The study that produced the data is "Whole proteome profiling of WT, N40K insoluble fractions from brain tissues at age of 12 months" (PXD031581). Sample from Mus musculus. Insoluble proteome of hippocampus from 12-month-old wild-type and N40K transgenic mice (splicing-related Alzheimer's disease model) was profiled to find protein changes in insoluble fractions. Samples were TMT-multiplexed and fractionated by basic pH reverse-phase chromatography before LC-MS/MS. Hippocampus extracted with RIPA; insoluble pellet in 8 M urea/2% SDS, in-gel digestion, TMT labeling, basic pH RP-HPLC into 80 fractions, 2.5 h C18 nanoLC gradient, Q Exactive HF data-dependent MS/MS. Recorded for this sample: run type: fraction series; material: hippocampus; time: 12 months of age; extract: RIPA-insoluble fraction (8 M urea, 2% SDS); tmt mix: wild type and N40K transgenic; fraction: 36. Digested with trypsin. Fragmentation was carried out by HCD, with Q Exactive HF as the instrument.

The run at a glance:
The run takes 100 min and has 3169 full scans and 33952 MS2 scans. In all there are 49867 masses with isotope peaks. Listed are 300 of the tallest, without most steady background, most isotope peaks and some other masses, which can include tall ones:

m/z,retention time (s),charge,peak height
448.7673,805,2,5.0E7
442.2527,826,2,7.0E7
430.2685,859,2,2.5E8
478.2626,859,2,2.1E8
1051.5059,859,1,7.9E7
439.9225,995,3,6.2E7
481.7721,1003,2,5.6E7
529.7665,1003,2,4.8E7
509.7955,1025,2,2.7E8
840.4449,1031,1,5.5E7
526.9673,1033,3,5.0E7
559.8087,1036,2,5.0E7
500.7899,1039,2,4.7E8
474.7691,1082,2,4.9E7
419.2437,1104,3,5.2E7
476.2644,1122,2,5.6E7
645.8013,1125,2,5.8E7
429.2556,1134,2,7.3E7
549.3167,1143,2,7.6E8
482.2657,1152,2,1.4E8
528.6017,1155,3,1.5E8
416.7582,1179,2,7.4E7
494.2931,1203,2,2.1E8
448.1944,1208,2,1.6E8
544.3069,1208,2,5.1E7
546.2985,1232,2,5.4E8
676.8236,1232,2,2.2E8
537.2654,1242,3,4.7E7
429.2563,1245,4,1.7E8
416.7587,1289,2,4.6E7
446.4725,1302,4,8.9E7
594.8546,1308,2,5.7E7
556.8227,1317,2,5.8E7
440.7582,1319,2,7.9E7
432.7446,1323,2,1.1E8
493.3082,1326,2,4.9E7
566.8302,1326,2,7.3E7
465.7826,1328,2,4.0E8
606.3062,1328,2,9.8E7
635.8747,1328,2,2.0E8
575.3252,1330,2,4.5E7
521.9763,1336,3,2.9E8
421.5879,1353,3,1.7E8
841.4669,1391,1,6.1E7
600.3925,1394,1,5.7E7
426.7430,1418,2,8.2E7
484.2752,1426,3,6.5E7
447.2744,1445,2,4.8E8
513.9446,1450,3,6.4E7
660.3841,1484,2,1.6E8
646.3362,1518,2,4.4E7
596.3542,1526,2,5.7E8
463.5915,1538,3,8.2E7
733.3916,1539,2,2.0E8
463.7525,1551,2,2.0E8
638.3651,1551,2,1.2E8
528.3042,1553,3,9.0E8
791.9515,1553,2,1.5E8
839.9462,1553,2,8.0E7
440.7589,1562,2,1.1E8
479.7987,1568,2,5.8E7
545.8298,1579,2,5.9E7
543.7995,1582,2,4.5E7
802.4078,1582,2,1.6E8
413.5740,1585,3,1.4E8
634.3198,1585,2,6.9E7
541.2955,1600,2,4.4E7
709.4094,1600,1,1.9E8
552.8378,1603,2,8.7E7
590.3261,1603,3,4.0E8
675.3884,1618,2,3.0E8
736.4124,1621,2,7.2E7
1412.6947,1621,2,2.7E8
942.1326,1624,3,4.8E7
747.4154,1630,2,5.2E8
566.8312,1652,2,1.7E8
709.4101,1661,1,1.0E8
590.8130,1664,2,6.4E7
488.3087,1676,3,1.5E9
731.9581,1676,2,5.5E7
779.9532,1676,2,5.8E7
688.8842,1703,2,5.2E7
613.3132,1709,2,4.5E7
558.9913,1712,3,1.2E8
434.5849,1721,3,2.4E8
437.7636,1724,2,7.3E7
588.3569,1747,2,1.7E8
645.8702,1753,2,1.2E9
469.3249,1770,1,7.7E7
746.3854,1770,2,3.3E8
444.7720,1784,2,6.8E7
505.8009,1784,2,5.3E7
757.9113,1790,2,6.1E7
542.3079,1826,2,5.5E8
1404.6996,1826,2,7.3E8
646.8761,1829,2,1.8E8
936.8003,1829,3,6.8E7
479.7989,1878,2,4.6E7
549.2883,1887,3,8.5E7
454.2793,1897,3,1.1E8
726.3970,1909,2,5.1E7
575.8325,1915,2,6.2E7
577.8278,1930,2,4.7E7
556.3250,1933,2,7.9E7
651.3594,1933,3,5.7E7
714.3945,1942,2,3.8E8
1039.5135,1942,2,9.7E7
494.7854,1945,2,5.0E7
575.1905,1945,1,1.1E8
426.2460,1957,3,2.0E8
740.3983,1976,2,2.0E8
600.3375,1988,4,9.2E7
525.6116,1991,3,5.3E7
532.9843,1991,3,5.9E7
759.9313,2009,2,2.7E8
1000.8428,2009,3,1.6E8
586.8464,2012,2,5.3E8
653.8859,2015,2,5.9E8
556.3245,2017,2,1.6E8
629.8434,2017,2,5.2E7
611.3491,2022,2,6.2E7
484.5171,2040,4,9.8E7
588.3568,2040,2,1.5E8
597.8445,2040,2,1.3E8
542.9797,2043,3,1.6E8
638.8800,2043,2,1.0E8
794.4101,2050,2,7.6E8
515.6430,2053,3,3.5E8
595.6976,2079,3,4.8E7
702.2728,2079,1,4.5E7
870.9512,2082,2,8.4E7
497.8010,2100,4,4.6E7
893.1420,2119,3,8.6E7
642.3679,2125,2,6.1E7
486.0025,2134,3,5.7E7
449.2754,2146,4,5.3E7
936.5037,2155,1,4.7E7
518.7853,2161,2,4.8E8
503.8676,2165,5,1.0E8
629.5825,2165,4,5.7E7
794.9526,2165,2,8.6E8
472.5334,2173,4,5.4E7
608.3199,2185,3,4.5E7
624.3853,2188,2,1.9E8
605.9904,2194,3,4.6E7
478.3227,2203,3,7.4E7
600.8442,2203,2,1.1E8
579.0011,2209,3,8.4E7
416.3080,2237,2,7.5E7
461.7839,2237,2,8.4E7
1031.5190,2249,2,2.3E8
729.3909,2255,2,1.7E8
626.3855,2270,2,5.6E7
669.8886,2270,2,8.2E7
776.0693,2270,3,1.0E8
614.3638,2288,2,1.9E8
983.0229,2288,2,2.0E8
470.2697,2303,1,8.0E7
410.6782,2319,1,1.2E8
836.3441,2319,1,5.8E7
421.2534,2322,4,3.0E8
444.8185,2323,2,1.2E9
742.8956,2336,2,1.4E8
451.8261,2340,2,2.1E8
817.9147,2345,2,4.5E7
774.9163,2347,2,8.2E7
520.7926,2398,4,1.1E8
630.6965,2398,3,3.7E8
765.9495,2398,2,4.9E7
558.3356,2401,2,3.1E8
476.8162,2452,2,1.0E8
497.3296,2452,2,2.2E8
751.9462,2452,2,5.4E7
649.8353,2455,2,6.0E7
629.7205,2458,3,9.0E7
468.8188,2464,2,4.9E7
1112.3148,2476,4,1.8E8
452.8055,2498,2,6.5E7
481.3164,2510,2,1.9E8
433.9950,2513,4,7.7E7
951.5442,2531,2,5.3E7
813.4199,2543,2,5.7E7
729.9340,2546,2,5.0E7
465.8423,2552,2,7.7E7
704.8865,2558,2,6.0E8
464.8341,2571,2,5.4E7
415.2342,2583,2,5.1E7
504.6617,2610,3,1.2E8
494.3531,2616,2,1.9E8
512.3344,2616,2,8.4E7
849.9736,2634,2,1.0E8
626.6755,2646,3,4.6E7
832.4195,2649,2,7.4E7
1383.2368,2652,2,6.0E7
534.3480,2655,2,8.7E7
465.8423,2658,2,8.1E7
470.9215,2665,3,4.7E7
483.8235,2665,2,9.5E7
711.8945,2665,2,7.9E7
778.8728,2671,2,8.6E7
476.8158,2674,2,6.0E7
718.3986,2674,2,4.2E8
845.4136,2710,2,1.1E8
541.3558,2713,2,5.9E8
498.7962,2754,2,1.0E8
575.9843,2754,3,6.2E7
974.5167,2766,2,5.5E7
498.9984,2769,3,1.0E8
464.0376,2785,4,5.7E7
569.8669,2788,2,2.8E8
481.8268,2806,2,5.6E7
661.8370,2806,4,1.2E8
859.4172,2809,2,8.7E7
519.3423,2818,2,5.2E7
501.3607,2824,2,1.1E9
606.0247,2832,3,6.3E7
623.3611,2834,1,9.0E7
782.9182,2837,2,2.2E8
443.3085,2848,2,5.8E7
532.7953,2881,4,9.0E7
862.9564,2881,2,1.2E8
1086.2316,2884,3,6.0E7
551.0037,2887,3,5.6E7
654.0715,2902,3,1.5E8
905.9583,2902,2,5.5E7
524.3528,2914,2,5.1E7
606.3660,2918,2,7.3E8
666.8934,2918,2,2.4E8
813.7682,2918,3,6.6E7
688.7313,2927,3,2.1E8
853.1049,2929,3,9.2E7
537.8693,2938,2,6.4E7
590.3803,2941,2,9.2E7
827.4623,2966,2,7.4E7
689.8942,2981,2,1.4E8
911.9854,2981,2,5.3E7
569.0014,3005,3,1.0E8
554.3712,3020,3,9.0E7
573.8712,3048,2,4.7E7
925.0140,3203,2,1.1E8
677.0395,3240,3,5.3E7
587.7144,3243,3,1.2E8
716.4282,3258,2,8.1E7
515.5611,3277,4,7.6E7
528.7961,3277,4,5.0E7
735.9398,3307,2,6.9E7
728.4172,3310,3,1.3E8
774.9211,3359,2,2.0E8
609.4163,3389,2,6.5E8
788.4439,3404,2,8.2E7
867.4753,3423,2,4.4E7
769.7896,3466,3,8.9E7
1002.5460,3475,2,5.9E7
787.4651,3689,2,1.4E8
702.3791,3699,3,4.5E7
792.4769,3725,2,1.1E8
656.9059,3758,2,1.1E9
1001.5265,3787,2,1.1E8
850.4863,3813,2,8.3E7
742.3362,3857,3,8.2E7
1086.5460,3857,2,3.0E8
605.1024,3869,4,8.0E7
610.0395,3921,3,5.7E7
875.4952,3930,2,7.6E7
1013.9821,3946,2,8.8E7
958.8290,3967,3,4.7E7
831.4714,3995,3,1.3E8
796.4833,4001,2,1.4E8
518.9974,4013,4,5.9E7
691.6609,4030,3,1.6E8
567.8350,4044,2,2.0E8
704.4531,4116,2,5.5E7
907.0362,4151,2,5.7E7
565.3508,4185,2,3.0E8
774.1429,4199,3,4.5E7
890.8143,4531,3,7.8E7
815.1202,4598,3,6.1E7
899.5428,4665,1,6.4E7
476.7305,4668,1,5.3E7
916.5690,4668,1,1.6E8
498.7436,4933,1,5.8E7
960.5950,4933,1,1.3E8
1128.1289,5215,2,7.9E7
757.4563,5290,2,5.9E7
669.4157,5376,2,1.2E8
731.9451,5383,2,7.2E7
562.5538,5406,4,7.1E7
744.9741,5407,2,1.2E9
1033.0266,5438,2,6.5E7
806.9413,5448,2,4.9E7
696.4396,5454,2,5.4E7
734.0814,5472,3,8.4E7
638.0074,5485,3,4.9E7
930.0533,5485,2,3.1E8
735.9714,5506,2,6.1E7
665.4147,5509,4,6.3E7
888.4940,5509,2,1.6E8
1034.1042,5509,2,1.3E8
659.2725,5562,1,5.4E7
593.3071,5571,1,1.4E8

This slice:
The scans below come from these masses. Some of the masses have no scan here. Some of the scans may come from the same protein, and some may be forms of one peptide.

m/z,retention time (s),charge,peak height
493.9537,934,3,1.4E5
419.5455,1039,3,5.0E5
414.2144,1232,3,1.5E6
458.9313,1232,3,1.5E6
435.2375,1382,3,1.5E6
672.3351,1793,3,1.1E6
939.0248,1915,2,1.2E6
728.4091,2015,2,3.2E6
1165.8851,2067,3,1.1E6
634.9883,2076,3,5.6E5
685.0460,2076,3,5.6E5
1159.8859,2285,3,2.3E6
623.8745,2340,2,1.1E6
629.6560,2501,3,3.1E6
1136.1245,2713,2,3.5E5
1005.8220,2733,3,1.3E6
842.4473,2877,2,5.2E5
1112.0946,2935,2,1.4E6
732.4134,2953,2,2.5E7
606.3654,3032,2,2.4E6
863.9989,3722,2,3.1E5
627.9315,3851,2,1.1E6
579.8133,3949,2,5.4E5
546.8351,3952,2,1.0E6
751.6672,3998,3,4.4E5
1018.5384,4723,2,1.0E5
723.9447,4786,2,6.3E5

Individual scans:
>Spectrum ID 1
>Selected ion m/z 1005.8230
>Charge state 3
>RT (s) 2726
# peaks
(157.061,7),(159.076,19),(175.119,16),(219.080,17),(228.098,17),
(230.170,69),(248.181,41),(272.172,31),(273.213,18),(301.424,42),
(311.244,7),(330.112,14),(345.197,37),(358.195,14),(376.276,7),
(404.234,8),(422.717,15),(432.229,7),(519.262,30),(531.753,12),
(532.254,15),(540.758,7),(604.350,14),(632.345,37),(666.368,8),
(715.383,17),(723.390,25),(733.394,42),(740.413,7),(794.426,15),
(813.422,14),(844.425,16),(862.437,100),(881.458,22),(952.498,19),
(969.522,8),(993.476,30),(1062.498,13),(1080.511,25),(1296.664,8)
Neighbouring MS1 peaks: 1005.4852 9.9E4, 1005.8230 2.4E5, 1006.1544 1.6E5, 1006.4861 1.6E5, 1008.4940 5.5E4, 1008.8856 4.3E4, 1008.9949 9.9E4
Proposed peptide: [TMT6plex]-DSSLTEMSASSMSSAGSTVASAGPSARPR with an M+1 precursor
Confidence: good, 90%
Lower-ranked matches: none in contention
From: Serine/threonine-protein kinase MARK1 (Mark1, Q8VHJ5)
Ions assigned: 862.437 -> b6, 230.170 -> cleaved tag, 733.394 -> b5, 632.345 -> b4, 345.197 -> b1, 272.172 -> y2, 993.476 -> b7, 519.262 -> b3, 1080.511 -> b8, 723.390 -> y7-NH3, 881.458 -> y9-NH3, 952.498 -> y10-NH3, 159.076 -> int. SA, 219.080 -> int. MS, 715.383 -> b5-H2O, 844.425 -> b6-H2O, 175.119 -> y1, 794.426 -> y8-NH3, 604.350 -> a4, 1062.498 -> b8-H2O, 969.522 -> y10, 1296.664 -> y14-NH3, 404.234 -> a2, 666.368 -> y6-NH3, 432.229 -> b2, 740.413 -> y7

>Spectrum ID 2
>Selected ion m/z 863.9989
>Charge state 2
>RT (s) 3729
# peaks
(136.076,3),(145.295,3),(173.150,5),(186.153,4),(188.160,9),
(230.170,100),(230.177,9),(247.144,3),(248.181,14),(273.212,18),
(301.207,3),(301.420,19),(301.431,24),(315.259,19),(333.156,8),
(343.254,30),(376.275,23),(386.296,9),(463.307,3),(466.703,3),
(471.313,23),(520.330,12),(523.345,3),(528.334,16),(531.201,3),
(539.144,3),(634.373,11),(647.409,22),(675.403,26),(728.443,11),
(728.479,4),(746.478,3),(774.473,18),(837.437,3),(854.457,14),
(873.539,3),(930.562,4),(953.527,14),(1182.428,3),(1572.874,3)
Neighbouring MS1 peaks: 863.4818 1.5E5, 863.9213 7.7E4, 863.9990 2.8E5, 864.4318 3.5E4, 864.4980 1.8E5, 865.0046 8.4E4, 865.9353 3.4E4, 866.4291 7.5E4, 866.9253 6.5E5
Proposed peptide: [TMT6plex]-LQGFVVGYNGSK[TMT6plex]
Confidence: firm, 99%
Lower-ranked matches: none in contention
From: Intraflagellar transport protein 122 homolog (Ift122, Q6NWV3)
Ions assigned: 230.170 -> cleaved tag, 343.254 -> b1, 675.403 -> b4, 376.275 -> y1, 471.313 -> b2, 647.409 -> a4, 315.259 -> a1, 774.473 -> b5, 528.334 -> b3, 854.457 -> y6, 953.527 -> y7, 520.330 -> y3, 634.373 -> y4, 333.156 -> int. QGF, 930.562 -> b7, 746.478 -> a5, 463.307 -> y2, 136.076 -> imm. Y, 837.437 -> y6-NH3, 873.539 -> b6, 247.144 -> int. FV

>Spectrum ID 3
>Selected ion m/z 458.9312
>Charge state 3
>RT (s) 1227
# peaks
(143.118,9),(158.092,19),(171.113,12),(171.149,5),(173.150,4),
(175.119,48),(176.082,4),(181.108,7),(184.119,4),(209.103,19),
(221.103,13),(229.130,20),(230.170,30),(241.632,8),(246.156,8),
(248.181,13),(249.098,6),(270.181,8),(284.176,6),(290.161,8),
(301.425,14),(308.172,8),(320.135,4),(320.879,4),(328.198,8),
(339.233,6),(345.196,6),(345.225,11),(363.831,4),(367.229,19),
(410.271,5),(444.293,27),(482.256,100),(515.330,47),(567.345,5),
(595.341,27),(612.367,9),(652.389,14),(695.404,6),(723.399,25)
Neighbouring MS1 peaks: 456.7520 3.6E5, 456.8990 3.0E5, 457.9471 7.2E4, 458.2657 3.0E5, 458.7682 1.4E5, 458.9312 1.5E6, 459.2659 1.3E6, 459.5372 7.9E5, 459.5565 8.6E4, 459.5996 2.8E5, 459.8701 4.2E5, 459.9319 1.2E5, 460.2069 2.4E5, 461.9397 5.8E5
Proposed peptide: [TMT6plex]-HDLQHAVVAR
Confidence: firm, 99%
Lower-ranked matches: none in contention
From: Contactin-associated protein-like 2 (Cntnap2, Q9CPW0)
Ions assigned: 482.256 -> b2, 175.119 -> y1, 515.330 -> y5, 230.170 -> cleaved tag, 444.293 -> y4, 595.341 -> b3, 723.399 -> b4, 229.130 -> y2-NH3, 209.103 -> int. HA, 158.092 -> y1-NH3, 367.229 -> b1, 652.389 -> y6, 171.113 -> int. AV, 345.225 -> y3, 143.118 -> int. AV-CO, 328.198 -> y3-NH3, 246.156 -> y2, 270.181 -> int. AVV, 308.172 -> int. HAV, 241.632 -> b2^2+, 181.108 -> int. HA-CO, 695.404 -> a4, 339.233 -> a1, 567.345 -> a3, 184.119 -> b1^2+

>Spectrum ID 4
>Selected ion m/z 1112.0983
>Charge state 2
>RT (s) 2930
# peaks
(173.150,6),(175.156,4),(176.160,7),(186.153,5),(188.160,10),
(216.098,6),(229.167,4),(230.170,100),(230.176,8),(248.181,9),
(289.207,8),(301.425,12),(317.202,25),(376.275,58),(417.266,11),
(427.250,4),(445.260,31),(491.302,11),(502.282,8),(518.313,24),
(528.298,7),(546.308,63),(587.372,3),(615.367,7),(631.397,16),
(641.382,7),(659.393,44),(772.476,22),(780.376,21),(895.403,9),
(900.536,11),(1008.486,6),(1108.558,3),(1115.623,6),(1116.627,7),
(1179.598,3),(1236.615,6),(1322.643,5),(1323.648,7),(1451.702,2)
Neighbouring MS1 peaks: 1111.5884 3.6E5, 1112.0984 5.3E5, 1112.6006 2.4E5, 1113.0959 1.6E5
Proposed peptide: [TMT6plex]-SQTIIQSGAVIDC[Carbamidomethyl]EDK[TMT6plex] with an M+1 precursor
Confidence: firm, 99%
Lower-ranked matches: none in contention
From: Serine/threonine-protein phosphatase 6 regulatory ankyrin repeat subunit A (Ankrd28, Q505D1)
Ions assigned: 230.170 -> cleaved tag, 546.308 -> b3, 376.275 -> y1, 659.393 -> b4, 445.260 -> b2, 317.202 -> b1, 518.313 -> a3, 772.476 -> b5, 780.376 -> y4, 631.397 -> a4, 491.302 -> y2, 900.536 -> b6, 417.266 -> a2, 895.403 -> y5, 289.207 -> a1, 641.382 -> b4-H2O, 528.298 -> b3-H2O, 1323.648 -> y10 isotope, 1116.627 -> b9 isotope, 1008.486 -> y6, 216.098 -> int. QS, 1115.623 -> b9, 1322.643 -> y10, 427.250 -> b2-H2O

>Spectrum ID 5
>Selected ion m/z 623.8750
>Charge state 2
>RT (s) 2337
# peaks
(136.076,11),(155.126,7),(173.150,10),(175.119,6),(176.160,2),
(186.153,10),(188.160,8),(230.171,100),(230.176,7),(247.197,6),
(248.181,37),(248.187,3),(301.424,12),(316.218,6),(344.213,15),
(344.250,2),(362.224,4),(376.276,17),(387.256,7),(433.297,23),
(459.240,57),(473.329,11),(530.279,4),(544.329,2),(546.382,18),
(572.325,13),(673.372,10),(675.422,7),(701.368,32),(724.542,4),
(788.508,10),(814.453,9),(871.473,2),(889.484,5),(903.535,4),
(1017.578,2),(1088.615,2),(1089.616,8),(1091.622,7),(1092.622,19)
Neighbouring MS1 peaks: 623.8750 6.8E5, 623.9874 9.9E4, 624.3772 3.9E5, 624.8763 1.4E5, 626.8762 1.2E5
Proposed peptide: [TMT6plex]-NDLELGK[TMT6plex]
Confidence: firm, 99%
Lower-ranked matches: none in contention
From: Isoform 4 of Zinc finger protein 638 (Znf638, Q61464-4) (or a close relative)
Ions assigned: 230.171 -> cleaved tag, 459.240 -> b2, 701.368 -> b4, 433.297 -> y2, 546.382 -> y3, 376.276 -> y1, 344.213 -> b1, 572.325 -> b3, 673.372 -> a4, 788.508 -> y5, 814.453 -> b5, 675.422 -> y4, 316.218 -> a1, 903.535 -> y6, 871.473 -> b6, 544.329 -> a3

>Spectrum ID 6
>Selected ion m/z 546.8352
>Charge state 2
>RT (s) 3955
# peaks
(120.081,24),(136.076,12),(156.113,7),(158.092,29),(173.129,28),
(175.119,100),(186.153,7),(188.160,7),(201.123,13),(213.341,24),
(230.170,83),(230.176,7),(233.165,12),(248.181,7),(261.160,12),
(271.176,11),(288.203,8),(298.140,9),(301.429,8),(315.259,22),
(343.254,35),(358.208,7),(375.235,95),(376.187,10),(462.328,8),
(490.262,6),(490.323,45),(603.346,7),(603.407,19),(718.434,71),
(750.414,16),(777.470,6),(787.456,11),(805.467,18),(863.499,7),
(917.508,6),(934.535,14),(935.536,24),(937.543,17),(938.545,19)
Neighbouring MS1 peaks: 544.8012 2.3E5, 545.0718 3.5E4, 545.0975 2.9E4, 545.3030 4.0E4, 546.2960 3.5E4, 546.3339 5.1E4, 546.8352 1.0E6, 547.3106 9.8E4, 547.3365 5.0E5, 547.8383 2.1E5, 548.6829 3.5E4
Proposed peptide: [TMT6plex]-LFLDSLR
Confidence: firm, 99%
Lower-ranked matches: none in contention
From: Neurofibromin (Nf1, Q04690) (or a close relative)
Ions assigned: 175.119 -> y1, 375.235 -> y3, 230.170 -> cleaved tag, 718.434 -> b4, 490.323 -> b2, 343.254 -> b1, 158.092 -> y1-NH3, 173.129 -> int. SL-CO, 120.081 -> imm. F, 315.259 -> a1, 603.407 -> b3, 805.467 -> b5, 750.414 -> y6, 201.123 -> int. SL, 261.160 -> int. FL, 233.165 -> int. FL-CO, 787.456 -> b5-H2O, 271.176 -> y2-NH3, 376.187 -> int. FLD, 462.328 -> a2, 288.203 -> y2, 603.346 -> y5, 358.208 -> y3-NH3, 490.262 -> y4, 777.470 -> a5

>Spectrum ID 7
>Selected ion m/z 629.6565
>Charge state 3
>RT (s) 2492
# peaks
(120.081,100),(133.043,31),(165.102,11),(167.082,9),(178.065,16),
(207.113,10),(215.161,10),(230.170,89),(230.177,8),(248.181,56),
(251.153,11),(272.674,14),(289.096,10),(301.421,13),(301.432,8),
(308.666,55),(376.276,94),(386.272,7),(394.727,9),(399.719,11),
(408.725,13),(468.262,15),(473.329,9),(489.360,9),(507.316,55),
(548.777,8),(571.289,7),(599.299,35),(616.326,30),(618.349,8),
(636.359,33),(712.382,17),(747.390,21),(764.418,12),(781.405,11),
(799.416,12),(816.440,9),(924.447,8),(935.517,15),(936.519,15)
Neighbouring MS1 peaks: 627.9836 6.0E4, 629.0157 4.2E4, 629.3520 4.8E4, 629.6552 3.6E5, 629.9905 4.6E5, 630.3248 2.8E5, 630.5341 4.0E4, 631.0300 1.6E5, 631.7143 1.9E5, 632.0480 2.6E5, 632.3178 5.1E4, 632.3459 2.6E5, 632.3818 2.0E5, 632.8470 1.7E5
Proposed peptide: [TMT6plex]-RDDLSFC[Carbamidomethyl]QEMK[TMT6plex]
Confidence: firm, 99%
Lower-ranked matches: none in contention
From: Neurofibromin (Nf1, Q04690)
Ions assigned: 120.081 -> imm. F, 376.276 -> y1, 230.170 -> cleaved tag, 507.316 -> y2, 308.666 -> b3^2+, 599.299 -> b3-NH3, 636.359 -> y3, 133.043 -> imm. C(cam), 616.326 -> b3, 747.390 -> y4-NH3, 712.382 -> b4-NH3, 408.725 -> b5^2+, 799.416 -> b5-NH3, 764.418 -> y4, 399.719 -> b5-H2O^2+, 251.153 -> b2^2+, 289.096 -> int. C[Carbamidomethyl]Q, 816.440 -> b5, 618.349 -> y3-H2O, 924.447 -> y5, 386.272 -> b1

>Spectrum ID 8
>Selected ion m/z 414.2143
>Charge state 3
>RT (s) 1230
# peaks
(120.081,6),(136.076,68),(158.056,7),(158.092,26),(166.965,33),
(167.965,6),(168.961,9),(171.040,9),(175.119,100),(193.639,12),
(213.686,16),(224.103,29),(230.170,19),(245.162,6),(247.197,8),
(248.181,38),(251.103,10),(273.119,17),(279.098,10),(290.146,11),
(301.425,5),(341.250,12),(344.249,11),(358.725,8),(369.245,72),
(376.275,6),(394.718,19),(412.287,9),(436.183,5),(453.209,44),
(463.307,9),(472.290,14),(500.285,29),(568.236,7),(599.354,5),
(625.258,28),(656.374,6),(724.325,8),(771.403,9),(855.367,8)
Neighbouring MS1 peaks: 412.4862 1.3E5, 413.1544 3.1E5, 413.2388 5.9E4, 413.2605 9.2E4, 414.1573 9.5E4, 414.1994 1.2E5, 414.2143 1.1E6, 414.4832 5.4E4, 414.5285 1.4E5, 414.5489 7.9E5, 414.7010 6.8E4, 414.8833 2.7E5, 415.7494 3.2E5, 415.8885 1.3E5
Proposed peptide: [TMT6plex]-RMVGDYDR
Confidence: firm, 99%
Lower-ranked matches: none in contention
From: Occludin (Ocln, Q61146)
Ions assigned: 175.119 -> y1, 136.076 -> imm. Y, 453.209 -> y3, 500.285 -> b2-NH3, 625.258 -> y5, 158.092 -> y1-NH3, 394.718 -> b5^2+, 230.170 -> cleaved tag, 273.119 -> y2-NH3, 193.639 -> b1^2+, 290.146 -> y2, 251.103 -> int. DY-CO, 279.098 -> int. DY, 771.403 -> b5-NH3, 855.367 -> y7, 724.325 -> y6, 568.236 -> y4, 656.374 -> b4-NH3, 436.183 -> y3-NH3, 599.354 -> b3-NH3

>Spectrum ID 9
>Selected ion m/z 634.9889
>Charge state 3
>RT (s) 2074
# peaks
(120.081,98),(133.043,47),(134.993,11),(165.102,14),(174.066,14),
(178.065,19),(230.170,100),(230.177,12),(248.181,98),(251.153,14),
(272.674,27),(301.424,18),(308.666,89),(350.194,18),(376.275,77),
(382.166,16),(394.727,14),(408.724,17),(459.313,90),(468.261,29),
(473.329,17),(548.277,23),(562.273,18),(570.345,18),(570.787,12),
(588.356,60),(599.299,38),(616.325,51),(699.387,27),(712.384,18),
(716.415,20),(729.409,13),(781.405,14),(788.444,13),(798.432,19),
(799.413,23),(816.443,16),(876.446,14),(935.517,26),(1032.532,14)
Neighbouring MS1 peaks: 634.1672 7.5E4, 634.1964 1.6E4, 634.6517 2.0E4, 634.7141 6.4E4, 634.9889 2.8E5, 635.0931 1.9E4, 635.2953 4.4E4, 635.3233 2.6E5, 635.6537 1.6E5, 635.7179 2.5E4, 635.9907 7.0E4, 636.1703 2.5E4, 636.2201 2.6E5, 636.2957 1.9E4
Relative to scan 7, the neutral mass is about 16.00 Da heavier. The peaks in common include scan 7's b2^2+, b3, b3^2+, b5, b5^2+ and y1.
Proposed peptide: [TMT6plex]-RDDLSFC[Carbamidomethyl]QEM[Oxidation]K[TMT6plex]
Confidence: firm, 99%
Lower-ranked matches: none in contention
From: Neurofibromin (Nf1, Q04690)
Ions assigned: 230.170 -> cleaved tag, 120.081 -> imm. F, 459.313 -> y2-CH4SO, 308.666 -> b3^2+, 376.275 -> y1, 588.356 -> y3-CH4SO, 616.325 -> b3, 133.043 -> imm. C(cam), 599.299 -> b3-NH3, 799.413 -> b5-NH3, 716.415 -> y4-CH4SO, 798.432 -> b5-H2O, 712.384 -> b4-NH3, 562.273 -> b7^2+, 408.724 -> b5^2+, 816.443 -> b5, 251.153 -> b2^2+, 876.446 -> y5-CH4SO, 788.444 -> a5, 729.409 -> b4

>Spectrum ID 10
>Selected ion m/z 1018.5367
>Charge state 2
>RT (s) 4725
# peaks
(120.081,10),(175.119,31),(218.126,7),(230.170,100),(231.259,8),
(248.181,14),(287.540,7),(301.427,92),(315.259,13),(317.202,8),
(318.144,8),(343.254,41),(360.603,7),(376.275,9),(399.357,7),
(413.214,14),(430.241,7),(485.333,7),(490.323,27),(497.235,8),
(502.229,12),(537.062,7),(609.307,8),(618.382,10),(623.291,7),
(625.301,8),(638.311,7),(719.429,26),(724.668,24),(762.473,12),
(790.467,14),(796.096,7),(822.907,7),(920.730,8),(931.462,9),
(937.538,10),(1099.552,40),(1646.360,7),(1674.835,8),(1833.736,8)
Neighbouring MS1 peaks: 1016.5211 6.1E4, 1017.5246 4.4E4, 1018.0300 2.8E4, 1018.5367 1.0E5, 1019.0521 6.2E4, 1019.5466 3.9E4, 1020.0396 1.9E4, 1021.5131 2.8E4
Proposed peptide: [TMT6plex]-LFQTAFPAPYGPSPASR
Confidence: good, 90%
Lower-ranked matches: none in contention
From: TAF6-like RNA polymerase II p300/CBP-associated factor-associated factor 65 kDa subunit 6L (Taf6l, Q8R2K4)
Ions assigned: 230.170 -> cleaved tag, 343.254 -> b1, 1099.552 -> y11, 175.119 -> y1, 490.323 -> b2, 719.429 -> b4, 790.467 -> b5, 413.214 -> y4-NH3, 315.259 -> a1, 502.229 -> int. PYGPS, 762.473 -> a5, 618.382 -> b3, 937.538 -> b6, 120.081 -> imm. F, 931.462 -> y9, 318.144 -> int. PYG, 430.241 -> y4

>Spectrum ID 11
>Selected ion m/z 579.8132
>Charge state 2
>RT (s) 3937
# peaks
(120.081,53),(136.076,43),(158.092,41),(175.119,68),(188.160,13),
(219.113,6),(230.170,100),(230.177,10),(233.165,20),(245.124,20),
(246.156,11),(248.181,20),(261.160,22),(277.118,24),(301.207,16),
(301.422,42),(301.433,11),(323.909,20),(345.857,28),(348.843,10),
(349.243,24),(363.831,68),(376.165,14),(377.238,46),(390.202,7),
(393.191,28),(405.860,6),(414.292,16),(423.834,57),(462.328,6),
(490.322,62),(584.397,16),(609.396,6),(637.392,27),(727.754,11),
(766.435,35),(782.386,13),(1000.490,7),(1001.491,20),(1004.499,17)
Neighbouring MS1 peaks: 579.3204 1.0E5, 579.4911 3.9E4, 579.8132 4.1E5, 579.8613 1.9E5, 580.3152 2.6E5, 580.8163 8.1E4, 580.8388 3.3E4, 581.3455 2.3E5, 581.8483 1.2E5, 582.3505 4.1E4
Proposed peptide: [TMT6plex]-FLFEMSR
Confidence: good, 95%
Lower-ranked matches: none in contention
From: Disheveled-associated activator of morphogenesis 1 (Daam1, Q8BPM0)
Ions assigned: 230.170 -> cleaved tag, 175.119 -> y1, 490.322 -> b2, 120.081 -> imm. F, 377.238 -> b1, 158.092 -> y1-NH3, 766.435 -> b4, 393.191 -> y3, 637.392 -> b3, 277.118 -> int. FE, 349.243 -> a1, 261.160 -> int. LF, 245.124 -> y2-NH3, 233.165 -> int. LF-CO, 376.165 -> y3-NH3, 782.386 -> y6, 390.202 -> int. LFE, 609.396 -> a3, 462.328 -> a2

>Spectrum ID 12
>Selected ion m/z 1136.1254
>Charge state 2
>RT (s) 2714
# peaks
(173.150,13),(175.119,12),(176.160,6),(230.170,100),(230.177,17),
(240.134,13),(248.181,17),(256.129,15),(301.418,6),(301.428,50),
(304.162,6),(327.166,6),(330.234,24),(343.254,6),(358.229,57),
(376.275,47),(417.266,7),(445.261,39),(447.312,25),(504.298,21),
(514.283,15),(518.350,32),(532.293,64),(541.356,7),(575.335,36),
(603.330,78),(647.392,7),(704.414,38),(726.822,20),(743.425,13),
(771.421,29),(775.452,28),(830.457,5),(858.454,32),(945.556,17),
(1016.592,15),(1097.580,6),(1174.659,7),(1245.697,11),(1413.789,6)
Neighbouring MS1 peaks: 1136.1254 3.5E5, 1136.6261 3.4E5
Proposed peptide: [TMT6plex]-QSSAPASPAASAAGLAGQ[Deamidated]AAK[TMT6plex]
Confidence: firm, 99%
Lower-ranked matches: none in contention
From: Calcium/calmodulin-dependent protein kinase II gamma (Camk2g, A0A286YCW8)
Ions assigned: 230.170 -> cleaved tag, 603.330 -> b4, 532.293 -> b3, 358.229 -> b1, 376.275 -> y1, 445.261 -> b2, 704.414 -> y5, 575.335 -> a4, 518.350 -> y3, 858.454 -> b7, 771.421 -> b6, 775.452 -> y6, 447.312 -> y2, 330.234 -> a1, 504.298 -> a3, 945.556 -> y8, 1016.592 -> y9, 256.129 -> int. SAP, 514.283 -> b3-H2O, 240.134 -> int. APA, 743.425 -> a6, 1245.697 -> y12, 647.392 -> y4, 1174.659 -> y11, 417.266 -> a2, 1097.580 -> b10, 1413.789 -> y14, 327.166 -> int. SAPA, 830.457 -> a7

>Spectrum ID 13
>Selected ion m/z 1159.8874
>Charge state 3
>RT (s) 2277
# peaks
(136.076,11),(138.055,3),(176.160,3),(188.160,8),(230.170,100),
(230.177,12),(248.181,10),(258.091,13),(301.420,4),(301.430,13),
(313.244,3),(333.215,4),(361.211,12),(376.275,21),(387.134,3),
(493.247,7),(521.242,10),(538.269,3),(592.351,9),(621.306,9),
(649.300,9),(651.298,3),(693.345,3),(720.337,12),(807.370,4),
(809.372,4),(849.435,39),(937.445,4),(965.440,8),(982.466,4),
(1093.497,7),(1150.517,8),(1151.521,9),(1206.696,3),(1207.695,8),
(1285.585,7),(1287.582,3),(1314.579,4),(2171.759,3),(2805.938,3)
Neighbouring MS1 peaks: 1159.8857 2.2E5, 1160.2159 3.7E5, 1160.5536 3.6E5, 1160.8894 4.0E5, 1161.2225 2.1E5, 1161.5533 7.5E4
Proposed peptide: [TMT6plex]-MC[Carbamidomethyl]QASGTQGYPC[Carbamidomethyl]EGTGEEVK[TMT6plex]PC[Carbamidomethyl]SEK[TMT6plex]
Confidence: firm, 99%
Lower-ranked matches: none in contention
From: Adhesion G protein-coupled receptor B2 (Adgrb2, Q8CGM1)
Ions assigned: 230.170 -> cleaved tag, 849.435 -> y5, 376.275 -> y1, 258.091 -> int. PC[Carbamidomethyl], 720.337 -> b4, 361.211 -> b1, 136.076 -> imm. Y, 521.242 -> b2, 1151.521 -> b9 isotope, 649.300 -> b3, 592.351 -> y3, 621.306 -> a3, 1150.517 -> b9, 965.440 -> b7, 493.247 -> a2, 1093.497 -> b8, 807.370 -> b5, 333.215 -> a1, 937.445 -> a7, 387.134 -> int. PC[Carbamidomethyl]E, 1206.696 -> y6

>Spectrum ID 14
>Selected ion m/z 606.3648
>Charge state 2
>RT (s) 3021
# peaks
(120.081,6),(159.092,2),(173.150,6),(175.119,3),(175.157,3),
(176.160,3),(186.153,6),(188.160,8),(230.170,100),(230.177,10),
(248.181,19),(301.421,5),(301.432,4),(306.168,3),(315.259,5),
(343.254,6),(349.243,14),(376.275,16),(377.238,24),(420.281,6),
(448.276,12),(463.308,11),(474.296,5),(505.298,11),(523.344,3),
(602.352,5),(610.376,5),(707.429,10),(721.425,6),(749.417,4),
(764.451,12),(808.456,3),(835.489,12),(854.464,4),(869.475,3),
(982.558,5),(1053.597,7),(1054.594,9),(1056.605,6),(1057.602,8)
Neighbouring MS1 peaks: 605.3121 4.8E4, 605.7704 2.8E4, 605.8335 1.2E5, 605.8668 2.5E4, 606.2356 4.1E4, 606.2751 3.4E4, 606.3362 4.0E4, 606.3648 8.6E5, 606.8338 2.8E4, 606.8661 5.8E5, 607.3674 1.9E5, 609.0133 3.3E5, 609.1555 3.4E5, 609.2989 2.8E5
Proposed peptide: [TMT6plex]-FAGPFSK[TMT6plex]
Confidence: firm, 99%
Lower-ranked matches: none in contention
From: Neurofibromin (Nf1, Q04690)
Ions assigned: 230.170 -> cleaved tag, 377.238 -> b1, 376.275 -> y1, 349.243 -> a1, 764.451 -> y5, 448.276 -> b2, 835.489 -> y6, 463.308 -> y2, 505.298 -> b3, 707.429 -> y4, 721.425 -> a5, 120.081 -> imm. F, 420.281 -> a2, 610.376 -> y3, 602.352 -> b4, 749.417 -> b5

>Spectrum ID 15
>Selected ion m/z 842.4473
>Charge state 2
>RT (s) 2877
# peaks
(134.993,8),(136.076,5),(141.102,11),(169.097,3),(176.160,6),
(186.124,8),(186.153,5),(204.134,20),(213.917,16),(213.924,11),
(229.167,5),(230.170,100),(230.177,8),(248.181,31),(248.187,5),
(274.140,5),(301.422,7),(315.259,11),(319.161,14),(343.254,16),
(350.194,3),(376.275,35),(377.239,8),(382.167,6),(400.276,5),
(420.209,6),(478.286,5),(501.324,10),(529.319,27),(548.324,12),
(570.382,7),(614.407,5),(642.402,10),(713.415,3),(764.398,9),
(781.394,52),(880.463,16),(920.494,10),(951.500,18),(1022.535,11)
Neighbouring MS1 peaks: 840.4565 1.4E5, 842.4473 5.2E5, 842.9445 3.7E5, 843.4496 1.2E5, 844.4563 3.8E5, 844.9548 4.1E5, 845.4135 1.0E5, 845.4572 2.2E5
Proposed peptide: [TMT6plex]-LGELYDSEGDK[TMT6plex]
Confidence: firm, 99%
Lower-ranked matches: none in contention
From: Intraflagellar transport protein 88 homolog (Ift88, Q61371)
Ions assigned: 230.170 -> cleaved tag, 376.275 -> y1, 529.319 -> b3, 343.254 -> b1, 548.324 -> y3, 315.259 -> a1, 642.402 -> b4, 920.494 -> b6, 501.324 -> a3, 764.398 -> y5, 400.276 -> b2, 614.407 -> a4, 136.076 -> imm. Y

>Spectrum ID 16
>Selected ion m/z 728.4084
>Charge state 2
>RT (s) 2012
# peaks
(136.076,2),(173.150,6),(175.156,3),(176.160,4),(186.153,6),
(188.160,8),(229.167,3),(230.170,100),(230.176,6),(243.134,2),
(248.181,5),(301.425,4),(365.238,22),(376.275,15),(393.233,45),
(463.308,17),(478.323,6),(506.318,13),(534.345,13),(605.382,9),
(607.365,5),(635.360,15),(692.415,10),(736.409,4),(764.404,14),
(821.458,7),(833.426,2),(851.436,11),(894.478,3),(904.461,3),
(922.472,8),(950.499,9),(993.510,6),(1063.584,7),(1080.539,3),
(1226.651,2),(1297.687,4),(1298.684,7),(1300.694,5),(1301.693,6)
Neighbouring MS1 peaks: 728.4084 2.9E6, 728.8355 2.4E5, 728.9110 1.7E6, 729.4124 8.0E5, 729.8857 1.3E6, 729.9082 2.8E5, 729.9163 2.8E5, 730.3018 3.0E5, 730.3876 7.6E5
Proposed peptide: [TMT6plex]-YIEESAASK[TMT6plex]
Confidence: firm, 99%
Lower-ranked matches: none in contention
From: Mitochondrial proton/calcium exchanger protein (Letm1, Q9Z2I0)
Ions assigned: 230.170 -> cleaved tag, 393.233 -> b1, 365.238 -> a1, 463.308 -> y2, 376.275 -> y1, 635.360 -> b3, 764.404 -> b4, 506.318 -> b2, 534.345 -> y3, 851.436 -> b5, 692.415 -> y5, 605.382 -> y4, 950.499 -> y7, 922.472 -> b6, 821.458 -> y6, 1063.584 -> y8, 478.323 -> a2, 993.510 -> b7, 607.365 -> a3, 736.409 -> a4, 1080.539 -> b8, 904.461 -> b6-H2O, 894.478 -> a6, 243.134 -> int. IE, 136.076 -> imm. Y, 833.426 -> b5-H2O

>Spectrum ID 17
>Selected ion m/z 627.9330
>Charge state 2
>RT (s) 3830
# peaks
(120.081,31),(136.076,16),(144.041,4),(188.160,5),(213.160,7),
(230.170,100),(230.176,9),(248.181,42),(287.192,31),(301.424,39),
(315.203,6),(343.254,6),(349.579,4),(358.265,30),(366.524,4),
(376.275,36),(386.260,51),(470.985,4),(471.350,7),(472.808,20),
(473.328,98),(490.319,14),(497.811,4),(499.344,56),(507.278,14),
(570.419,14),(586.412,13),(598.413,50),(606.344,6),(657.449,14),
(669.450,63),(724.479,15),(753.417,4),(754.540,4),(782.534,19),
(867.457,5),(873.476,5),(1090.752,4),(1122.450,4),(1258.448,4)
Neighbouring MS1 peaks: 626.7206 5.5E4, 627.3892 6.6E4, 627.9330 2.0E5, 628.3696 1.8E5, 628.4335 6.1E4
Proposed peptide: [TMT6plex]-GVLVALPK[TMT6plex]
Confidence: firm, 99%
Lower-ranked matches: none in contention
From: E3 ubiquitin-protein ligase RNF10 (Rnf10, Q3UIW5)
Ions assigned: 230.170 -> cleaved tag, 473.328 -> y2, 669.450 -> b5, 499.344 -> b3, 386.260 -> b2, 598.413 -> b4, 376.275 -> y1, 287.192 -> b1, 358.265 -> a2, 782.534 -> b6, 570.419 -> a4, 657.449 -> y4, 586.412 -> y3, 471.350 -> a3, 213.160 -> int. VL, 754.540 -> a6
Further peaks fit a co-eluting peptide: [TMT6plex]-YNVFNFQHIGGK[TMT6plex]/3 at m/z 628.02, with 490.319 -> y3, 507.278 -> b2, 606.344 -> b3, 753.417 -> b4, 867.457 -> b5

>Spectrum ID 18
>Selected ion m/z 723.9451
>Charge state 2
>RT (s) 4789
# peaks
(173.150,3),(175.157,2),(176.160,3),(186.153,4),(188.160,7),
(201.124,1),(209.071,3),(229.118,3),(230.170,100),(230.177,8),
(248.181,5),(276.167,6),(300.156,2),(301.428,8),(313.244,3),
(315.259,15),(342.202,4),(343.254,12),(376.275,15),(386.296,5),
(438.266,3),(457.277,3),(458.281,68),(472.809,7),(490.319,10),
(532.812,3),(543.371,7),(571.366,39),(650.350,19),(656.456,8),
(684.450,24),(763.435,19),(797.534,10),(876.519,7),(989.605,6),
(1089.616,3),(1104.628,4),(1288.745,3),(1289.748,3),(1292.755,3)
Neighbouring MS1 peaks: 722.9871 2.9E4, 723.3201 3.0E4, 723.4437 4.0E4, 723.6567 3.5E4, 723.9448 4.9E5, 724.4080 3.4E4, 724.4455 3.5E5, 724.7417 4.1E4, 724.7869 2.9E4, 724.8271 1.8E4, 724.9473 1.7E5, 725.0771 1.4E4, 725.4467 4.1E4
Proposed peptide: [TMT6plex]-LDLILC[Carbamidomethyl]NK[TMT6plex]
Confidence: firm, 99%
Lower-ranked matches: none in contention
From: Nonsense-mediated mRNA decay factor SMG5 (Smg5, Q6ZPY2)
Ions assigned: 230.170 -> cleaved tag, 458.281 -> b2, 571.366 -> b3, 684.450 -> b4, 763.435 -> y4, 650.350 -> y3, 376.275 -> y1, 315.259 -> a1, 343.254 -> b1, 490.319 -> y2, 797.534 -> b5, 656.456 -> a4, 876.519 -> y5, 543.371 -> a3, 989.605 -> y6, 1104.628 -> y7, 342.202 -> int. DLI, 229.118 -> int. DL, 201.124 -> int. DL-CO

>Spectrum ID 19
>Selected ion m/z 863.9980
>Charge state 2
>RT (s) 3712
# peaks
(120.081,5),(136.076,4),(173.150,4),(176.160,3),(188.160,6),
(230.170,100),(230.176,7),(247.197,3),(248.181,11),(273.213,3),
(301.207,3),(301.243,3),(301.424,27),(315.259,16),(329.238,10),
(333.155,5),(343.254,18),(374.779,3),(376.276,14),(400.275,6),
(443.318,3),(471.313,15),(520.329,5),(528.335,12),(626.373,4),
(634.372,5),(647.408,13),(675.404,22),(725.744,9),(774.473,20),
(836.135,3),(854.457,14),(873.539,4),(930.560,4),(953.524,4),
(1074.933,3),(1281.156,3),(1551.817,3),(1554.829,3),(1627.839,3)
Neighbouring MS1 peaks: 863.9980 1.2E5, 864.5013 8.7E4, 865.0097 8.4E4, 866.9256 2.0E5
The same precursor as scan 2 and at about the same time. Shared peaks include that scan's b5, b6, b7, y1, y3, y4, y6 and y7.
Proposed peptide: [TMT6plex]-LQGFVVGYNGSK[TMT6plex]
Confidence: firm, 99%
Lower-ranked matches: none in contention
From: Intraflagellar transport protein 122 homolog (Ift122, Q6NWV3)
Ions assigned: 230.170 -> cleaved tag, 675.404 -> b4, 774.473 -> b5, 343.254 -> b1, 315.259 -> a1, 471.313 -> b2, 854.457 -> y6, 376.276 -> y1, 647.408 -> a4, 528.335 -> b3, 120.081 -> imm. F, 634.372 -> y4, 333.155 -> int. QGF, 520.329 -> y3, 873.539 -> b6, 953.524 -> y7, 930.560 -> b7, 136.076 -> imm. Y, 443.318 -> a2

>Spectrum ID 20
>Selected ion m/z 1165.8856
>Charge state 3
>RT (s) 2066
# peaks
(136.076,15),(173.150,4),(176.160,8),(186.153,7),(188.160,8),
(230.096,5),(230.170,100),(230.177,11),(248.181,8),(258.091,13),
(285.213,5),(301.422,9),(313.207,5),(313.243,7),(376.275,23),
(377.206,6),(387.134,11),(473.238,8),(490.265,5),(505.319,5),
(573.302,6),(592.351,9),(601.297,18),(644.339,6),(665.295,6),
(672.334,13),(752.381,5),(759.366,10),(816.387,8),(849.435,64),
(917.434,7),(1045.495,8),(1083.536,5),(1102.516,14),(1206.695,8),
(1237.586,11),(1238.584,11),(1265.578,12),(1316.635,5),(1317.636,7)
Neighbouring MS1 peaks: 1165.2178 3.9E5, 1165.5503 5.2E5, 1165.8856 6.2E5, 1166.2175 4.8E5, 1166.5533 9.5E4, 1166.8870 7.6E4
Proposed peptide: [TMT6plex]-M[Oxidation]C[Carbamidomethyl]QASGTQGYPC[Carbamidomethyl]EGTGEEVK[TMT6plex]PC[Carbamidomethyl]SEK[TMT6plex] with an M+2 precursor
Confidence: good, 90%
Lower-ranked matches: none in contention
From: Adhesion G protein-coupled receptor B2 (Adgrb2, Q8CGM1)
Ions assigned: 230.170 -> cleaved tag, 849.435 -> y5, 376.275 -> y1, 601.297 -> b3-CH4SO, 136.076 -> imm. Y, 1102.516 -> b9-CH4SO, 672.334 -> b4-CH4SO, 1265.578 -> b10-CH4SO, 387.134 -> int. PC[Carbamidomethyl]E, 759.366 -> b5-CH4SO, 592.351 -> y3, 816.387 -> b6-CH4SO, 1045.495 -> b8-CH4SO, 1206.695 -> y6, 473.238 -> b2-CH4SO, 917.434 -> b7-CH4SO, 665.295 -> b3, 377.206 -> b1, 752.381 -> y4, 505.319 -> y2

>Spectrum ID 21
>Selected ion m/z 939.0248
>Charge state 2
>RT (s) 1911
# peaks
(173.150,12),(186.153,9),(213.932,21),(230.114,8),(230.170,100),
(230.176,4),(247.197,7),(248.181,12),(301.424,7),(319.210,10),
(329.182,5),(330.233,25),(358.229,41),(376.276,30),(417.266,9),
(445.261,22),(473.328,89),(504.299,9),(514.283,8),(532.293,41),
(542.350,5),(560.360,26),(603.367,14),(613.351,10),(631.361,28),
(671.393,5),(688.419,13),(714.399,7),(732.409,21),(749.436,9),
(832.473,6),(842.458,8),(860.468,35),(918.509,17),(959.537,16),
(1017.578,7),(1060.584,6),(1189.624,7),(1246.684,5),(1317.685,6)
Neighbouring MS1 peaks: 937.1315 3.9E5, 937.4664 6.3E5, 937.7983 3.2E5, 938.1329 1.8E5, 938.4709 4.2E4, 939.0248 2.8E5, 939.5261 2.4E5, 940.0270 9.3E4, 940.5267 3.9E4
Proposed peptide: [TMT6plex]-QSSVTQVTEQSPK[TMT6plex]
Confidence: firm, 99%
Lower-ranked matches: none in contention
From: Isoform 4 of Zinc finger protein 638 (Znf638, Q61464-4) (or a close relative)
Ions assigned: 230.170 -> cleaved tag, 473.328 -> y2, 532.293 -> b3, 358.229 -> b1, 860.468 -> b6, 376.276 -> y1, 631.361 -> b4, 560.360 -> y3, 330.233 -> a1, 445.261 -> b2, 732.409 -> b5, 918.509 -> y6, 959.537 -> b7, 603.367 -> a4, 688.419 -> y4, 613.351 -> b4-H2O, 417.266 -> a2, 504.299 -> a3, 230.114 -> int. TQ, 514.283 -> b3-H2O, 842.458 -> b6-H2O, 714.399 -> b5-H2O, 1189.624 -> b9, 1017.578 -> y7, 1317.685 -> b10, 1060.584 -> b8, 832.473 -> a6, 1246.684 -> y9, 671.393 -> y4-NH3, 329.182 -> int. VTQ, 542.350 -> y3-H2O

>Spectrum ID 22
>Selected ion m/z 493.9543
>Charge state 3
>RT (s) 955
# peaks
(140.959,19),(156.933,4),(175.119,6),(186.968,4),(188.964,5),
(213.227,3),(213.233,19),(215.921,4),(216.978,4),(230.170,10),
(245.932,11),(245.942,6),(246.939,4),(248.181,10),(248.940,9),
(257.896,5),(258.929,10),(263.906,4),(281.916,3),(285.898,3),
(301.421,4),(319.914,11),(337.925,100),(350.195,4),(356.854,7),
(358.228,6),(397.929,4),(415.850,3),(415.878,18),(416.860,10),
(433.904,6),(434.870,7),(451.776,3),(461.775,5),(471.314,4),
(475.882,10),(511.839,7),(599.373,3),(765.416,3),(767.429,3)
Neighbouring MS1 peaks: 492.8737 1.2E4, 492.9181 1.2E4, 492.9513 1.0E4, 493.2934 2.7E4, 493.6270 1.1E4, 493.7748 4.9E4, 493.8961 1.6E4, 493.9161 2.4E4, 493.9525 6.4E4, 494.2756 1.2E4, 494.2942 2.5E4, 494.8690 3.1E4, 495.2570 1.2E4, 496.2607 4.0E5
Proposed peptide: no reliable match

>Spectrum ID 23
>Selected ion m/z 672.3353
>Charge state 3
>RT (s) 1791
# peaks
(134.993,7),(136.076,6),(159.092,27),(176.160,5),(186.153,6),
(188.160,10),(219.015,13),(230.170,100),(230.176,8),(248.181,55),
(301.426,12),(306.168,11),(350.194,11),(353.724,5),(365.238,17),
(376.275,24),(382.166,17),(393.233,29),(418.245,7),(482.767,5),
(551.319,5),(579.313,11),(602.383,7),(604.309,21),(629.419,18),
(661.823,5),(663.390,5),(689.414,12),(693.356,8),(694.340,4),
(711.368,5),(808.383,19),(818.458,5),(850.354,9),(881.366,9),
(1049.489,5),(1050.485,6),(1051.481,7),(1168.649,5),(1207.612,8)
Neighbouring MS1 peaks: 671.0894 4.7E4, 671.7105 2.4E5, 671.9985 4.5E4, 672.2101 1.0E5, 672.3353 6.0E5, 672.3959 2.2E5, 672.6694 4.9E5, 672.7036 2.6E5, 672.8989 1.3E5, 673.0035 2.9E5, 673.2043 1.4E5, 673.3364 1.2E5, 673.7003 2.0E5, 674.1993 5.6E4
Proposed peptide: [TMT6plex]-YWNN[Deamidated]GGEEESSRK[TMT6plex]
Confidence: firm, 98%
Lower-ranked matches: none in contention
From: Contactin-3 (Cntn3, Q07409)
Ions assigned: 230.170 -> cleaved tag, 393.233 -> b1, 159.092 -> imm. W, 376.275 -> y1, 604.309 -> y9^2+, 808.383 -> b4, 365.238 -> a1, 689.414 -> y4-NH3, 579.313 -> b2, 693.356 -> b3, 1207.612 -> y9, 602.383 -> y3-NH3, 418.245 -> y5^2+, 136.076 -> imm. Y, 818.458 -> y5-NH3, 482.767 -> y6^2+, 353.724 -> y4^2+, 551.319 -> a2, 661.823 -> y10^2+

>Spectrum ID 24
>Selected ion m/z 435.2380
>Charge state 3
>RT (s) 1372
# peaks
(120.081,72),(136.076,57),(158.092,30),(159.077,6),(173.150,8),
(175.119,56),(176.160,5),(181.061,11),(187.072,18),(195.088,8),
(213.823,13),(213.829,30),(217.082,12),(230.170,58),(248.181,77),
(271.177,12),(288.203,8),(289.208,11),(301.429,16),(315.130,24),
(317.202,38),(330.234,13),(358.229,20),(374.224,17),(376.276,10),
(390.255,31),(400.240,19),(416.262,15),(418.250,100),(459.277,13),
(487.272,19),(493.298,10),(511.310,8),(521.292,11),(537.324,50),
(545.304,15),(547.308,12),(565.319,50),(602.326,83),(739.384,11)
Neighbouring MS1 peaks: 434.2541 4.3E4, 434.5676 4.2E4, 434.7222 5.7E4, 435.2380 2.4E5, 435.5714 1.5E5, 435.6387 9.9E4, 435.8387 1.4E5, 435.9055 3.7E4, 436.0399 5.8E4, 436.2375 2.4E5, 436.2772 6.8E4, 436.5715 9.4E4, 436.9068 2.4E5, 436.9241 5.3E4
Proposed peptide: [TMT6plex]-STFHGEQLR
Confidence: firm, 99%
Lower-ranked matches: none in contention
From: Serine/threonine-protein kinase MARK1 (Mark1, Q8VHJ5)
Ions assigned: 418.250 -> b2, 602.326 -> y5, 120.081 -> imm. F, 230.170 -> cleaved tag, 175.119 -> y1, 537.324 -> a3, 565.319 -> b3, 317.202 -> b1, 390.255 -> a2, 158.092 -> y1-NH3, 315.130 -> int. GEQ, 400.240 -> b2-H2O, 187.072 -> int. GE, 416.262 -> y3, 545.304 -> y4, 547.308 -> b3-H2O, 271.177 -> y2-NH3, 289.208 -> a1, 739.384 -> y6, 288.203 -> y2, 195.088 -> int. HG, 159.077 -> int. GE-CO

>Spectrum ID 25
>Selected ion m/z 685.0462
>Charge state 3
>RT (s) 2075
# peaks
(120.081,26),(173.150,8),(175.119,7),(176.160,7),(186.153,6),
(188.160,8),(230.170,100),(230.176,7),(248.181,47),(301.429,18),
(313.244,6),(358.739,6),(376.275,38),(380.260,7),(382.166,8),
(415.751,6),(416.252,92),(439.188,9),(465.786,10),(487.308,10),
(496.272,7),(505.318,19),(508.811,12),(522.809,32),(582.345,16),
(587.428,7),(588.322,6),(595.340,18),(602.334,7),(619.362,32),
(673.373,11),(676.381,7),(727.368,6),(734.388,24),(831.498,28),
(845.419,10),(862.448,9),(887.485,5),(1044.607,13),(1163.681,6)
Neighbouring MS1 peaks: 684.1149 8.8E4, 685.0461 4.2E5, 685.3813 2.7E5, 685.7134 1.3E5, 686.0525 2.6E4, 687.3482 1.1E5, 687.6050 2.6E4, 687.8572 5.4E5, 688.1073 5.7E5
Proposed peptide: [TMT6plex]-K[TMT6plex]EDVNFQDNEK[TMT6plex]
Confidence: firm, 99%
Lower-ranked matches: none in contention
From: Serine/threonine-protein phosphatase 6 regulatory ankyrin repeat subunit A (Ankrd28, Q505D1)
Ions assigned: 230.170 -> cleaved tag, 416.252 -> b3^2+, 376.275 -> y1, 619.362 -> y3, 522.809 -> b5^2+, 831.498 -> b3, 120.081 -> imm. F, 734.388 -> y4, 505.318 -> y2, 1044.607 -> b5, 845.419 -> y5-NH3, 487.308 -> y2-H2O, 465.786 -> b4^2+, 862.448 -> y5, 587.428 -> b1, 602.334 -> y3-NH3, 358.739 -> b2^2+

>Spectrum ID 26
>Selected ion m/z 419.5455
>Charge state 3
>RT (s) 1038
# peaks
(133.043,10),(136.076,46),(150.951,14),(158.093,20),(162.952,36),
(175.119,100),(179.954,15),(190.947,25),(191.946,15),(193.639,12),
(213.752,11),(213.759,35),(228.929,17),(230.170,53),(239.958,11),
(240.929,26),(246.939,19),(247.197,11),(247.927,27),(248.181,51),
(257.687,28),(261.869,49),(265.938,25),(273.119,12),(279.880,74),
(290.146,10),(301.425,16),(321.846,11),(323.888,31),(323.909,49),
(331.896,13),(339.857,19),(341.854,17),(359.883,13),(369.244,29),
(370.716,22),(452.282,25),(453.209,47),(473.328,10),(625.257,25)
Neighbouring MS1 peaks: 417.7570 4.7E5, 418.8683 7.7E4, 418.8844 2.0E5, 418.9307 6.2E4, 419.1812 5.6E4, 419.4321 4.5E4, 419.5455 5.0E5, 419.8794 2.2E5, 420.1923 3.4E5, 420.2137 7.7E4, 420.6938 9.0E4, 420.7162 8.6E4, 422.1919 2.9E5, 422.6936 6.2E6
Against scan 8, the neutral mass is about 15.99 Da heavier. Shared peaks include that scan's b1^2+, y1, y2, y3 and y5.
Proposed peptide: [TMT6plex]-RM[Oxidation]VGDYDR
Confidence: firm, 99%
Lower-ranked matches: none in contention
From: Occludin (Ocln, Q61146)
Ions assigned: 175.119 -> y1, 230.170 -> cleaved tag, 453.209 -> y3, 136.076 -> imm. Y, 625.257 -> y5, 158.093 -> y1-NH3, 193.639 -> b1^2+, 273.119 -> y2-NH3, 290.146 -> y2

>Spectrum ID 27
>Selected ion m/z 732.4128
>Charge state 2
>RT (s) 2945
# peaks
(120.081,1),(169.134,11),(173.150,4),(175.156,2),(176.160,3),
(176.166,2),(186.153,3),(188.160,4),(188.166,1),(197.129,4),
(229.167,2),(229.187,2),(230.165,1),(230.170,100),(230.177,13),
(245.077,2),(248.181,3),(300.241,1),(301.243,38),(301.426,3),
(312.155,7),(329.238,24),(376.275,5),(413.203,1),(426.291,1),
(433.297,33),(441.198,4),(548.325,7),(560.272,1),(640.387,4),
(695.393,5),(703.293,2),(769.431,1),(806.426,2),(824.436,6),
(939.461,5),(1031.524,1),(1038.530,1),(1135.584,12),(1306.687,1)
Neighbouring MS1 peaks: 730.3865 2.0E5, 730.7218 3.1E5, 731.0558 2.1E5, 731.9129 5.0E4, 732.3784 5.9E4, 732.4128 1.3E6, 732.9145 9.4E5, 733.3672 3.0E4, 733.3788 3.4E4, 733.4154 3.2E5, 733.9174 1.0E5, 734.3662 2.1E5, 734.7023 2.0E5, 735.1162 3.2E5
Proposed peptide: [TMT6plex]-VPVDEFDGK[TMT6plex]
Confidence: firm, 99%
Lower-ranked matches: none in contention
From: ATP-dependent RNA helicase DDX1 (Ddx1, Q91VR5)
Ions assigned: 230.170 -> cleaved tag, 301.243 -> a1, 433.297 -> y2, 329.238 -> b1, 1135.584 -> y8, 169.134 -> int. PV-CO, 312.155 -> int. PVD, 548.325 -> y3, 824.436 -> y5, 695.393 -> y4, 939.461 -> y6, 376.275 -> y1, 640.387 -> b4, 441.198 -> int. PVDE, 197.129 -> int. PV, 245.077 -> int. DE, 703.293 -> int. PVDEFD, 806.426 -> y5-H2O, 120.081 -> imm. F, 769.431 -> b5, 1031.524 -> b7, 426.291 -> b2, 1038.530 -> y7

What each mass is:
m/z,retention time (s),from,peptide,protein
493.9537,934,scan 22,unknown,-
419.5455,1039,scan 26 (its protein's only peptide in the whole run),[TMT6plex]-RM[Oxidation]VGDYDR,Ocln (rests on one peptide)
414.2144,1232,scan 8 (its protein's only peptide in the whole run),[TMT6plex]-RMVGDYDR,Ocln (rests on one peptide)
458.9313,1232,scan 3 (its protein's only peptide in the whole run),[TMT6plex]-HDLQHAVVAR,Cntnap2 (rests on one peptide)
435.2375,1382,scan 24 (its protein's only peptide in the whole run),[TMT6plex]-STFHGEQLR,Mark1 (rests on one peptide)
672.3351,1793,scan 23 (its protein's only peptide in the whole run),[TMT6plex]-YWNN[Deamidated]GGEEESSRK[TMT6plex],Cntn3 (rests on one peptide)
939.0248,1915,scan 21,[TMT6plex]-QSSVTQVTEQSPK[TMT6plex],Znf638 (or a close relative)
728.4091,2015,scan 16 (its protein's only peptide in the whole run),[TMT6plex]-YIEESAASK[TMT6plex],Letm1 (rests on one peptide)
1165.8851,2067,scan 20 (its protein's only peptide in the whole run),[TMT6plex]-M[Oxidation]C[Carbamidomethyl]QASGTQGYPC[Carbamidomethyl]EGTGEEVK[TMT6plex]PC[Carbamidomethyl]SEK[TMT6plex] with an M+2 precursor,Adgrb2 (rests on one peptide)
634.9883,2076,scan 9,[TMT6plex]-RDDLSFC[Carbamidomethyl]QEM[Oxidation]K[TMT6plex],Nf1
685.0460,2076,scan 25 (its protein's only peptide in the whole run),[TMT6plex]-K[TMT6plex]EDVNFQDNEK[TMT6plex],Ankrd28 (rests on one peptide)
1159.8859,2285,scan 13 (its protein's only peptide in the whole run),[TMT6plex]-MC[Carbamidomethyl]QASGTQGYPC[Carbamidomethyl]EGTGEEVK[TMT6plex]PC[Carbamidomethyl]SEK[TMT6plex],Adgrb2 (rests on one peptide)
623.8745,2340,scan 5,[TMT6plex]-NDLELGK[TMT6plex],Znf638 (or a close relative)
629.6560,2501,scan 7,[TMT6plex]-RDDLSFC[Carbamidomethyl]QEMK[TMT6plex],Nf1
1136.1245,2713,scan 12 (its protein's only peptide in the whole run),[TMT6plex]-QSSAPASPAASAAGLAGQ[Deamidated]AAK[TMT6plex],Camk2g (rests on one peptide)
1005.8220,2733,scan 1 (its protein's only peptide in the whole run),[TMT6plex]-DSSLTEMSASSMSSAGSTVASAGPSARPR with an M+1 precursor,Mark1 (rests on one peptide)
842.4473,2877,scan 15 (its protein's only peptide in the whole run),[TMT6plex]-LGELYDSEGDK[TMT6plex],Ift88 (rests on one peptide)
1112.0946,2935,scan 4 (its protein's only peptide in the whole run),[TMT6plex]-SQTIIQSGAVIDC[Carbamidomethyl]EDK[TMT6plex] with an M+1 precursor,Ankrd28 (rests on one peptide)
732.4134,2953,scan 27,[TMT6plex]-VPVDEFDGK[TMT6plex],Ddx1
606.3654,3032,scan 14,[TMT6plex]-FAGPFSK[TMT6plex],Nf1
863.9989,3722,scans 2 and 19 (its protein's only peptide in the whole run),[TMT6plex]-LQGFVVGYNGSK[TMT6plex],Ift122 (rests on one peptide)
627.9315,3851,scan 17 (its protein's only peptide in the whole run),[TMT6plex]-GVLVALPK[TMT6plex],Rnf10 (rests on one peptide)
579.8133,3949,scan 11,[TMT6plex]-FLFEMSR,Daam1
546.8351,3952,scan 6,[TMT6plex]-LFLDSLR,Nf1 (or a close relative)
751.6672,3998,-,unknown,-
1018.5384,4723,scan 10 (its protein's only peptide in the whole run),[TMT6plex]-LFQTAFPAPYGPSPASR,Taf6l (rests on one peptide)
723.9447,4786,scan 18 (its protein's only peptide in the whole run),[TMT6plex]-LDLILC[Carbamidomethyl]NK[TMT6plex],Smg5 (rests on one peptide)

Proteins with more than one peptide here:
- Scans 1 and 24: 2 peptides of Serine/threonine-protein kinase MARK1 (Mark1, Q8VHJ5). These scans cover residues 522-550 and 612-620 of its 795 residues.
- Scans 4 and 25: 2 peptides of Serine/threonine-protein phosphatase 6 regulatory ankyrin repeat subunit A (Ankrd28, Q505D1). These scans cover residues 31-41 and 322-337 of its 1053 residues.
- Scans 5 and 21: 2 peptides of Isoform 4 of Zinc finger protein 638 (Znf638, Q61464-4). These scans cover residues 118-130 and 1088-1094 of its 1926 residues. Each could also come from a close relative.
- Scans 6, 7, 9 and 14: 3 peptides of Neurofibromin (Nf1, Q04690). These scans cover residues 298-304, 1028-1038 and 2716-2722 of its 2841 residues. 1 of the peptides could also come from a close relative.